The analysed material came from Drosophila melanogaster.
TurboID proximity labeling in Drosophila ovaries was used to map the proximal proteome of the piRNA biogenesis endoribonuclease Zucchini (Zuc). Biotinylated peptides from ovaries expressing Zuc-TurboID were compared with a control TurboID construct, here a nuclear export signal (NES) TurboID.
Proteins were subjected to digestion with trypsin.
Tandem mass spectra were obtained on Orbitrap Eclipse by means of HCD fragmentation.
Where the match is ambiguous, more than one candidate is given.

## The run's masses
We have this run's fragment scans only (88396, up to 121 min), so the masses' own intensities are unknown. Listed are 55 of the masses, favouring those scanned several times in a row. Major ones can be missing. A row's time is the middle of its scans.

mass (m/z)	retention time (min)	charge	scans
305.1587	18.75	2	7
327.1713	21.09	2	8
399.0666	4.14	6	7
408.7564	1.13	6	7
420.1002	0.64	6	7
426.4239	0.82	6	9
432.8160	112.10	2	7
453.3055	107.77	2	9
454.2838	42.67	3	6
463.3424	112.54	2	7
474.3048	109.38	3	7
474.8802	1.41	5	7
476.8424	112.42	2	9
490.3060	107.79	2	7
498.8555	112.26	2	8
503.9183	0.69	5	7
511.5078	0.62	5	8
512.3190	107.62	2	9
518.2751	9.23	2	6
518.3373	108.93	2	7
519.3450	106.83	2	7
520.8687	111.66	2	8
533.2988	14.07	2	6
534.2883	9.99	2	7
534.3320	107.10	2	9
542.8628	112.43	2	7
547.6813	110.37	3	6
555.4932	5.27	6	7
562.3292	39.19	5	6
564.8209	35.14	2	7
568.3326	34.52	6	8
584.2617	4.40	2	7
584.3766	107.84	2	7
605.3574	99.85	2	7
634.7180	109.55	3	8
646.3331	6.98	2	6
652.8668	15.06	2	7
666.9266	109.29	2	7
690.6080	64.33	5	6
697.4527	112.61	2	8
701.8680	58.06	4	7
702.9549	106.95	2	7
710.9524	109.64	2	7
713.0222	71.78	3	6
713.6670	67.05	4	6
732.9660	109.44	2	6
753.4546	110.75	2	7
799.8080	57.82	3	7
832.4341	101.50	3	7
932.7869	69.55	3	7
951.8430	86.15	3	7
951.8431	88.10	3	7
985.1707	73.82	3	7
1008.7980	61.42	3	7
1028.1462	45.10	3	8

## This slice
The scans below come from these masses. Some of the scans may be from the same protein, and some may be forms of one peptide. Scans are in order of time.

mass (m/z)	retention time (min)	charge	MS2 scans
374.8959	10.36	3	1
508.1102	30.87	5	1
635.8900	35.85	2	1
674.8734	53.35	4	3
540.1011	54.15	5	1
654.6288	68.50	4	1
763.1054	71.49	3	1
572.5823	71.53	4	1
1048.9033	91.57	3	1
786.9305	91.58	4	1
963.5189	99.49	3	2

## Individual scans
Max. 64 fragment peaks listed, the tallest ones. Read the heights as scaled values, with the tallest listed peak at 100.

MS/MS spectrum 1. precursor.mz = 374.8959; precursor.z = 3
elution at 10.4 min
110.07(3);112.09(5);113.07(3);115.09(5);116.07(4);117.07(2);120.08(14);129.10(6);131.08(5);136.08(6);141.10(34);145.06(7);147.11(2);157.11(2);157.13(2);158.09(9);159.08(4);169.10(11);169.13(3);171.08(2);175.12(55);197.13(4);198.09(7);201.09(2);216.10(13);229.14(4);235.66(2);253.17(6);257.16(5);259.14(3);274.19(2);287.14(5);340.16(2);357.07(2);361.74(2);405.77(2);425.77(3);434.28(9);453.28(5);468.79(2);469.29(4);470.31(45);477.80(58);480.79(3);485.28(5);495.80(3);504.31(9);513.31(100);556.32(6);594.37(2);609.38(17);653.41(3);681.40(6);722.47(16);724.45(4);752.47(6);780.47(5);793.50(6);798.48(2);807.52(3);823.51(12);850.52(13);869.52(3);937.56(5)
Fragment matches: y10++ = 513.31; y9++ = 477.80; y1+ = 175.12; y4+ = 470.31; a2+ = 141.10; y5-NH3+ = 609.38; y6-NH3+ = 722.47; y8-NH3+ = 850.52; internal-ASG = 216.10; b2+ = 169.10; y8++ = 434.28; y10-H2O++ = 504.31; y1-NH3+ = 158.09; internal-ASG-H2O = 198.09; internal-SG = 145.06; y7-NH3+ = 793.50; internal-ASGA = 287.14; y4-NH3+ = 453.28; internal-AS-CO = 131.08; y9-NH3+ = 937.56; imm R-NH3 = 112.09; y2-NH3+ = 257.16; internal-AS = 159.08; y9-NH3++ = 469.29; internal-PV = 197.13; y8-NH3++ = 425.77; internal-PV-CO = 169.13; y2+ = 274.19; y7++ = 405.77; y4++ = 235.66; y6-NH3++ = 361.74; y1-H2O+ = 157.11; internal-SG-CO = 117.07; y9-H2O++ = 468.79
Match: PASGALRPVVR
Match probability: 99%
Protein: Large ribosomal subunit protein eL13 (RpL13, P41126)

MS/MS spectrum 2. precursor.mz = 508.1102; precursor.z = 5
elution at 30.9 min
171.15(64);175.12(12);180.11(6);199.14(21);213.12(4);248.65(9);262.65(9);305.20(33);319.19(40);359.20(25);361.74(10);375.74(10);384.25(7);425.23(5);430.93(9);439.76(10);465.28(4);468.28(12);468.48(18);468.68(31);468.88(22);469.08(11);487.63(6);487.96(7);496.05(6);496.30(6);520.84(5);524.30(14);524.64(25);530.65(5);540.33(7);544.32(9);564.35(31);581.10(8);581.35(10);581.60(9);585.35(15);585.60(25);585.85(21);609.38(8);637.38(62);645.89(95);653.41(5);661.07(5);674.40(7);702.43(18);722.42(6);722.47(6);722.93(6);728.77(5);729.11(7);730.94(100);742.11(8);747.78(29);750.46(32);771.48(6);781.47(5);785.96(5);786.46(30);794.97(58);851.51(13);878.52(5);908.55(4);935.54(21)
Fragment matches: y13++ = 730.94; y11++ = 645.89; a2+ = 171.15; y11-NH3++ = 637.38; y14++ = 794.97; y10++ = 564.35; y21^5 iso1 = 468.68; y14-NH3++ = 786.46; y20+++ = 747.78; y3+ = 359.20; y21^5 iso2 = 468.88; b2+ = 199.14; y21^5 = 468.48; y12++ = 702.43; y15++ = 851.51; y1+ = 175.12; y21^5 iso3 = 469.08; y5+ = 544.32; y11+++ = 430.93; y19+++ iso1 = 729.11; y13+++ iso1 = 487.96; y13+++ = 487.63; y3++ = 180.11; y7+ = 771.48; y19+++ = 728.77; internal-PGNR = 425.23; y14-H2O++ = 785.96; y9++ = 520.84
Match: VVPGNRVLIQGIYSIRKVGKPSR
Match probability: 99%
Protein: DNA replication licensing factor Mcm5 (Mcm5, Q9VGW6)

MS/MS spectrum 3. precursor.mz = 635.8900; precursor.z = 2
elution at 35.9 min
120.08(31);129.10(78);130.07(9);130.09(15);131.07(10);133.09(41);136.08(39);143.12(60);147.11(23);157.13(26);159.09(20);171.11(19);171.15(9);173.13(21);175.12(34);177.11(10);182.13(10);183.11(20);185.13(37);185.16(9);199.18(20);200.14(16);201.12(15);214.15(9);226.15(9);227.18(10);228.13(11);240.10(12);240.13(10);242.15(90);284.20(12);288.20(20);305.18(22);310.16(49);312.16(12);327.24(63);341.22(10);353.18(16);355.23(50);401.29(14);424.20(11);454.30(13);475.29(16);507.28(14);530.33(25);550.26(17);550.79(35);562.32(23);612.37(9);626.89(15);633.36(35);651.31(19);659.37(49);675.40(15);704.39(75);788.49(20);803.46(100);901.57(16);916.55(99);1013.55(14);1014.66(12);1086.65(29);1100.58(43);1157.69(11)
Fragment matches: y9+ = 803.46; y10+ = 916.55; b3+ = 242.15; y1-H2O+ = 129.10; y8+ = 704.39; a4+ = 327.24; internal-GI-CO = 143.12; b4+ = 355.23; b2+ = 185.13; y7+ = 633.36; y12+ = 1086.65; a2+ = 157.13; y1+ = 147.11; y6+ = 562.32; y3+ = 305.18; internal-II-CO = 199.18; internal-GI = 171.11; y5+ = 475.29; y2-H2O+ = 200.14; y2-NH3+ = 201.12; y1-NH3+ = 130.09; p-H2O++ = 626.89; internal-GII = 284.20; y13+ = 1157.69; internal-II = 227.18; a3+ = 214.15
Match: IAGIIVAASGISAK
Match probability: 99%
Protein: DNA replication licensing factor Mcm5 (Mcm5, Q9VGW6)

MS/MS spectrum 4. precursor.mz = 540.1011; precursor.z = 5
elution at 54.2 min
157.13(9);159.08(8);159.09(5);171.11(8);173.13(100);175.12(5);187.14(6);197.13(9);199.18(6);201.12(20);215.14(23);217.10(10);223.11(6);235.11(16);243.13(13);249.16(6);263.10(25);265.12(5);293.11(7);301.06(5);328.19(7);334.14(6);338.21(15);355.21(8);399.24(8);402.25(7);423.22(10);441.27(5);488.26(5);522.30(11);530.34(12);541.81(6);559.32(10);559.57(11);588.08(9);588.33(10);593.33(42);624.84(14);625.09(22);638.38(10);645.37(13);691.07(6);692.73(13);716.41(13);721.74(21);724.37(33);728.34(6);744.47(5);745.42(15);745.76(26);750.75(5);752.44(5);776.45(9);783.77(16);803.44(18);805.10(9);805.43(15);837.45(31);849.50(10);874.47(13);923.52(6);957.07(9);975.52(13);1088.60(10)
Fragment matches: a2+ = 173.13; y20+++ iso1 = 745.76; y19+++ = 721.74; b2+ = 201.12; y7+ = 803.44; y21+++ = 783.77; y20+++ = 745.42; y6+ = 716.41; y9+ = 975.52; y5+ = 645.37; y8+ = 874.47; y18+++ = 692.73; y4+ = 530.34; y17+++ = 638.38; y15++ = 849.50; y10+ = 1088.60; y17++ = 957.07; y3+ = 402.25; internal-FDA = 334.14; y1+ = 175.12; y9++ = 488.26
Match: SIFDASYSKLNRLILTASADKNLR
Match probability: 99%
Protein: Ribosome biogenesis protein WDR12 homolog (CG6724, Q9VKQ3)

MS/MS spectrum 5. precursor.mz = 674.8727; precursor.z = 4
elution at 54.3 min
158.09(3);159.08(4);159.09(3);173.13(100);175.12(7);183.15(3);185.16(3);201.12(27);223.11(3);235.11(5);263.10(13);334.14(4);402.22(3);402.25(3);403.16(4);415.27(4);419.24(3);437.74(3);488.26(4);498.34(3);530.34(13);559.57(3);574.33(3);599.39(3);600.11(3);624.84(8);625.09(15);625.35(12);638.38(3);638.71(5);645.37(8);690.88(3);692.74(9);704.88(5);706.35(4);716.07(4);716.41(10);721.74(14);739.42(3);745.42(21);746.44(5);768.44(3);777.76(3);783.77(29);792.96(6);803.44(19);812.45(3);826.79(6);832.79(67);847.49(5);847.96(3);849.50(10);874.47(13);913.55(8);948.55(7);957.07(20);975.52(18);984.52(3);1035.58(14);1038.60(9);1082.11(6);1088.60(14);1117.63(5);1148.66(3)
The same neutral mass as scan 4, in a different charge state and at about the same time. Recurring here: scan 4's y10+, y15++, y17++, y17+++, y18+++, y19+++, y20+++ and y21+++.
Fragment matches: a2+ = 173.13; y22+++ = 832.79; y21+++ = 783.77; b2+ = 201.12; y20+++ = 745.42; y17++ = 957.07; y7+ = 803.44; y9+ = 975.52; y22++++ iso1 = 625.09; y19+++ = 721.74; y10+ = 1088.60; y4+ = 530.34; internal-FD = 263.10; y8+ = 874.47; y22++++ iso2 = 625.35; y15++ = 849.50; y6+ = 716.41; y18+++ = 692.74; y18++ = 1038.60; y16++ = 913.55; y5+ = 645.37; y22++++ = 624.84; y1+ = 175.12; y17-NH3++ = 948.55; y19++ = 1082.11; y14++ = 792.96; internal-FD-CO = 235.11; y17+++ iso1 = 638.71; y20++ = 1117.63; internal-FDA = 334.14; y9++ = 488.26; internal-AS = 159.08; y7++ = 402.22; y3+ = 402.25; y17+++ = 638.38; y8++ = 437.74; y1-NH3+ = 158.09
Match: SIFDASYSKLNRLILTASADKNLR
Match probability: 99%
Protein: Ribosome biogenesis protein WDR12 homolog (CG6724, Q9VKQ3)

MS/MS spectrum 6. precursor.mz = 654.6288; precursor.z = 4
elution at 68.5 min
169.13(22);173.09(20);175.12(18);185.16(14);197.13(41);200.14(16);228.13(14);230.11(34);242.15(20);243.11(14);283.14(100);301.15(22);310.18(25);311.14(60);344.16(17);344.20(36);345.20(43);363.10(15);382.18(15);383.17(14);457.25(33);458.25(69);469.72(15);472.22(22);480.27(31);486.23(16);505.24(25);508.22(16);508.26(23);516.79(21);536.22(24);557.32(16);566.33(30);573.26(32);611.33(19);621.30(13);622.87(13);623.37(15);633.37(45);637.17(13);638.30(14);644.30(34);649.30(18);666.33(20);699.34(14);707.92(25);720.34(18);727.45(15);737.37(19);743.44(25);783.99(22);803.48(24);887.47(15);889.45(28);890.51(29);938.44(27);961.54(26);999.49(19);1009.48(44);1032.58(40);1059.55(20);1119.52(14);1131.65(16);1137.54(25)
Fragment matches: y6+ = 633.37; y11+ = 1032.58; internal-AAS = 230.11; y12++ = 566.33; y9+ = 890.51; b8+ = 889.45; y10+ = 961.54; y15++ = 707.92; y16++ = 743.44; y8+ = 803.48; y11++ = 516.79; internal-IAG = 242.15; y1+ = 175.12; y12-H2O++ = 557.32; y12+ = 1131.65; b3+ = 363.10; y13++ iso1 = 623.37; y13++ = 622.87
Match: SDC(+57.02)VSKLVKIAGIIVAASGISAKATR
Match probability: 90%
Protein: DNA replication licensing factor Mcm5 (Mcm5, Q9VGW6)

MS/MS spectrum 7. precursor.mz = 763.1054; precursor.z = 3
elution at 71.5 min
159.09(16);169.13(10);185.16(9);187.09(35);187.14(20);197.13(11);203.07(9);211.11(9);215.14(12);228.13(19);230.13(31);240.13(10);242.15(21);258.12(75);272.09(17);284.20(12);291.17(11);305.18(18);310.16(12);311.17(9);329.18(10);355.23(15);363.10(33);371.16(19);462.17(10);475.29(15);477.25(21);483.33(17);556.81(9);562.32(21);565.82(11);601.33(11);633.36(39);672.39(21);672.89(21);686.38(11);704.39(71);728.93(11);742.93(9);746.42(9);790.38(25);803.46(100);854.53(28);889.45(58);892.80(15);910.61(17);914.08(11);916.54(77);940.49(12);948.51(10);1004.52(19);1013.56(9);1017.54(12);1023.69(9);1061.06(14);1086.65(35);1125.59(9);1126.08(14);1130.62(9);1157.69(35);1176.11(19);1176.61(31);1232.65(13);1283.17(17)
Relative to scan 6, the neutral mass is about 328.19 Da lighter. The peaks in common include that scan's b3+ and b8+. Shifted by that mass: that scan's y6+ to 305.18 (y3+ here), y8+ to 475.29 (y5+ here), y9+ to 562.32 (y6+ here), y10+ to 633.36 (y7+ here), y11+ to 704.39 (y8+ here).
Fragment matches: y9+ = 803.46; y10+ = 916.54; y8+ = 704.39; b8+ = 889.45; y7+ = 633.36; y12+ = 1086.65; y13+ = 1157.69; b3+ = 363.10; b7+ = 790.38; y6+ = 562.32; internal-IAG = 242.15; y3+ = 305.18; internal-IAGI = 355.23; y5+ = 475.29; b9+ = 1017.54; internal-GII = 284.20; b10++ = 565.82; b11++ = 601.33; b13++ = 686.38; internal-VAAS = 329.18; b4+ = 462.17; b2+ = 203.07; b10-H2O++ = 556.81; b10+ = 1130.62; b14++ = 742.93
Match: SDC(+57.02)VSKLVKIAGIIVAASGISAK
Match probability: 99%
Protein: DNA replication licensing factor Mcm5 (Mcm5, Q9VGW6)
Probably mixed in: AWVQTLTELQAYIRQYHTTGLVWSGK [z=4] - b2+ = 258.12; y3+ = 291.17; y4+ = 477.25; y7+ = 746.42; y9+ = 948.51

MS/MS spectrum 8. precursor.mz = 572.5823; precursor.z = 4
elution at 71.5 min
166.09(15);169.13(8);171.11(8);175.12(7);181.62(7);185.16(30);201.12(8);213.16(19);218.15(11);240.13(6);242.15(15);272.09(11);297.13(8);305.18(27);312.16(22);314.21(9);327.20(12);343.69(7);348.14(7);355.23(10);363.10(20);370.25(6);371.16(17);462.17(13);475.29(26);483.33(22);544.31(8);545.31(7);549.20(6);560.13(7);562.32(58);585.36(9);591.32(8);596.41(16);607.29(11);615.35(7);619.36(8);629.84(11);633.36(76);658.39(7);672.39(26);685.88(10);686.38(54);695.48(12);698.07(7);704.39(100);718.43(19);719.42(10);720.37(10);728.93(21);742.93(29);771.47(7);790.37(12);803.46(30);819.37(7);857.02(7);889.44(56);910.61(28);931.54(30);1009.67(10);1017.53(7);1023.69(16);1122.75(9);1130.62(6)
The same neutral mass as scan 7, at another charge and at about the same time. Shared peaks include that scan's b13++, b14++, y3+, y5+, y6+, y7+, y8+ and y9+.
Fragment matches: y8+ = 704.39; y7+ = 633.36; y6+ = 562.32; b8+ = 889.44; b13++ = 686.38; internal-LV-CO = 185.16; y9+ = 803.46; b14++ = 742.93; y3+ = 305.18; y5+ = 475.29; b3+ = 363.10; internal-LV = 213.16; internal-IAG = 242.15; b4+ = 462.17; b7+ = 790.37; b12++ = 629.84; y2+ = 218.15; internal-IAGI = 355.23; internal-GI = 171.11; y6-H2O+ = 544.31; y2-NH3+ = 201.12; y7-H2O+ = 615.35; b9+ = 1017.53; y8-H2O++ = 343.69; b10+ = 1130.62; internal-KIAG = 370.25; b5+ = 549.20
Match: SDC(+57.02)VSKLVKIAGIIVAASGISAK
Match probability: 99%
Protein: DNA replication licensing factor Mcm5 (Mcm5, Q9VGW6)

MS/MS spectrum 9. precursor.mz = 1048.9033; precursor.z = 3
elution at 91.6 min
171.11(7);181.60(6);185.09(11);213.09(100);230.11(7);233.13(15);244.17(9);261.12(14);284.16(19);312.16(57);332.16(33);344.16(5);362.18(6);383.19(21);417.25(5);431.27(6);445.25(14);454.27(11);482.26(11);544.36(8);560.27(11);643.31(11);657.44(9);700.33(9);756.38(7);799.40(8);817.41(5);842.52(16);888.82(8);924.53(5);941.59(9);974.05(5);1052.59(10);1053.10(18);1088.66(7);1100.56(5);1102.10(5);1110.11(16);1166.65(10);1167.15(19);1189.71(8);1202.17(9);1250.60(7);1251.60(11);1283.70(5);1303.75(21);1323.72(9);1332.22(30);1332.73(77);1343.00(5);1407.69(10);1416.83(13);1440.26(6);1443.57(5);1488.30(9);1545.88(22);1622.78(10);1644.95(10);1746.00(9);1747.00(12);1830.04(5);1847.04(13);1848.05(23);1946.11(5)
Fragment matches: y24++ iso1 = 1332.73; internal-VPD = 312.16; internal-PYA = 332.16; y24++ = 1332.22; y16+ iso1 = 1848.05; y13+ = 1545.88; b4+ = 383.19; y11+ = 1303.75; y21++ iso1 = 1167.15; y19++ iso1 = 1053.10; y20++ = 1110.11; y7+ = 842.52; internal-PYAI = 445.25; y16+ = 1847.04; y12+ = 1416.83; y15+ iso1 = 1747.00; internal-PDVPYA = 643.31; internal-PYAID = 560.27; b5+ = 482.26; a5+ = 454.27; y14+ = 1644.95; y21++ = 1166.65; y19++ = 1052.59; y24-NH3++ = 1323.72; y5+ = 657.44; y15+ = 1746.00; y22++ = 1202.17; y8+ = 941.59; y10+ = 1189.71; y4+ = 544.36; y9+ = 1088.66; b2+ = 171.11; y3+ = 431.27; y17+ = 1946.11; y23++ = 1283.70
Match: AVPDVPYAIDGTVTTVELNTFVNALLRQK
Match probability: 99%
Protein: Ribosome biogenesis protein WDR12 homolog (CG6724, Q9VKQ3)

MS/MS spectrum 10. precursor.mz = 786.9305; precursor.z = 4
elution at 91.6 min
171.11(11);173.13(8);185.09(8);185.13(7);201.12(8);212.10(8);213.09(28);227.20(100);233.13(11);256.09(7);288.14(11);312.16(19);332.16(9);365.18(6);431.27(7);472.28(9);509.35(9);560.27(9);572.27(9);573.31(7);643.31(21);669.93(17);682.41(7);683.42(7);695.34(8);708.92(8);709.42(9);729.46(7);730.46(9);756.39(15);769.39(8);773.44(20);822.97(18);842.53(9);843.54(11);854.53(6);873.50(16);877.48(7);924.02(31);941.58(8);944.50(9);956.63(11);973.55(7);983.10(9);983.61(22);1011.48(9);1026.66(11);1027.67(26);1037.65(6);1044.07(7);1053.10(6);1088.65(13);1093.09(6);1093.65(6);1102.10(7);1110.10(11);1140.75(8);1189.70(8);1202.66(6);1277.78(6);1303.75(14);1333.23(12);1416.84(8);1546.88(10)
The same neutral mass as scan 9, at another charge and at about the same time. Shared peaks include that scan's y3+, y7+, y8+, y9+, y10+, y11+, y12+ and y20++.
Fragment matches: y16++ = 924.02; internal-PDVPYA = 643.31; y13++ = 773.44; internal-VPD = 312.16; y14++ = 822.97; y15++ = 873.50; y11+ = 1303.75; y9+ = 1088.65; y20++ = 1110.10; b2+ = 171.11; internal-PYA = 332.16; y7+ = 842.53; internal-PDVPY = 572.27; y12++ iso1 = 709.42; internal-PYAID = 560.27; y8+ = 941.58; y10+ = 1189.70; y12++ = 708.92; y12+ = 1416.84; y17++ = 973.55; y19-NH3++ = 1044.07; y3+ = 431.27; b4-H2O+ = 365.18
Match: AVPDVPYAIDGTVTTVELNTFVNALLRQK
Match probability: 99%
Protein: Ribosome biogenesis protein WDR12 homolog (CG6724, Q9VKQ3)

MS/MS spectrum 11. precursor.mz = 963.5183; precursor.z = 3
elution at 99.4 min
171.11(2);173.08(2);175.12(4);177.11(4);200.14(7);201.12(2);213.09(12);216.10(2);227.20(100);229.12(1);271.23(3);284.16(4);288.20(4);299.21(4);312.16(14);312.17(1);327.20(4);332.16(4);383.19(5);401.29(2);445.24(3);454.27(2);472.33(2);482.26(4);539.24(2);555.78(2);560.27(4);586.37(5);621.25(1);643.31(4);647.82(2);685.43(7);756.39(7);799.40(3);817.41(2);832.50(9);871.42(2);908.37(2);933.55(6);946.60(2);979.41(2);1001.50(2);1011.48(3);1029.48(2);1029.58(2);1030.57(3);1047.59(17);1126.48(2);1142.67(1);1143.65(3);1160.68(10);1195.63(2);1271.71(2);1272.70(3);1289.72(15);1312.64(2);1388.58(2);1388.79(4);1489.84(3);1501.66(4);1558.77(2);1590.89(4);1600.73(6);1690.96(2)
Relative to scan 9, the neutral mass is about 256.15 Da lighter. Shared peaks include scan 9's b2+, b4+ and b5+. Shifted by that mass: that scan's y3+ to 175.12 (y1+ here), y4+ to 288.20 (y2+ here), y5+ to 401.29 (y3+ here), y7+ to 586.37 (y5+ here), y8+ to 685.43 (y6+ here).
Fragment matches: y9+ = 1047.59; y11+ = 1289.72; internal-VPD = 312.16; y10+ = 1160.68; y7+ = 832.50; y6+ = 685.43; y8+ = 933.55; y5+ = 586.37; b4+ = 383.19; b5+ = 482.26; y14+ = 1590.89; internal-PYA = 332.16; y12+ = 1388.79; internal-PDVPYA = 643.31; y1+ = 175.12; internal-PYAID = 560.27; y2+ = 288.20; y11-NH3+ = 1272.70; y10-NH3+ = 1143.65; y9-NH3+ = 1030.57; internal-PYAI = 445.24; y13+ = 1489.84; y3+ = 401.29; y9-H2O+ = 1029.58; b2+ = 171.11; y4+ = 472.33; a5+ = 454.27; y11-H2O+ = 1271.71; y22-NH3++ = 1195.63; y10-H2O+ = 1142.67
Match: AVPDVPYAIDGTVTTVELNTFVNALLR
Match probability: 99%
Protein: Ribosome biogenesis protein WDR12 homolog (CG6724, Q9VKQ3)

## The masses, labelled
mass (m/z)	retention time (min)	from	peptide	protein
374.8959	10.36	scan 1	PASGALRPVVR	RpL13
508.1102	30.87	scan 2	VVPGNRVLIQGIYSIRKVGKPSR	Mcm5
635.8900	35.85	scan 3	IAGIIVAASGISAK	Mcm5
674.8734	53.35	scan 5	SIFDASYSKLNRLILTASADKNLR	CG6724
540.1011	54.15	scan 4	SIFDASYSKLNRLILTASADKNLR	CG6724
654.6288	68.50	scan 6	SDC(+57.02)VSKLVKIAGIIVAASGISAKATR	Mcm5
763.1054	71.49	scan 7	SDC(+57.02)VSKLVKIAGIIVAASGISAK	Mcm5
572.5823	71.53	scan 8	SDC(+57.02)VSKLVKIAGIIVAASGISAK	Mcm5
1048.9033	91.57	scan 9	AVPDVPYAIDGTVTTVELNTFVNALLRQK	CG6724
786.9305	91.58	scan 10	AVPDVPYAIDGTVTTVELNTFVNALLRQK	CG6724
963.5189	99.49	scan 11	AVPDVPYAIDGTVTTVELNTFVNALLR	CG6724

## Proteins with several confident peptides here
- Scans 2, 3, 6, 7 and 8: 4 peptides of DNA replication licensing factor Mcm5 (Mcm5, Q9VGW6). These scans cover residues 137-162 and 252-274 of its 733 residues.
- Scans 4, 5, 9, 10 and 11: 3 peptides of Ribosome biogenesis protein WDR12 homolog (CG6724, Q9VKQ3). These scans cover residues 22-50 and 294-317 of its 420 residues.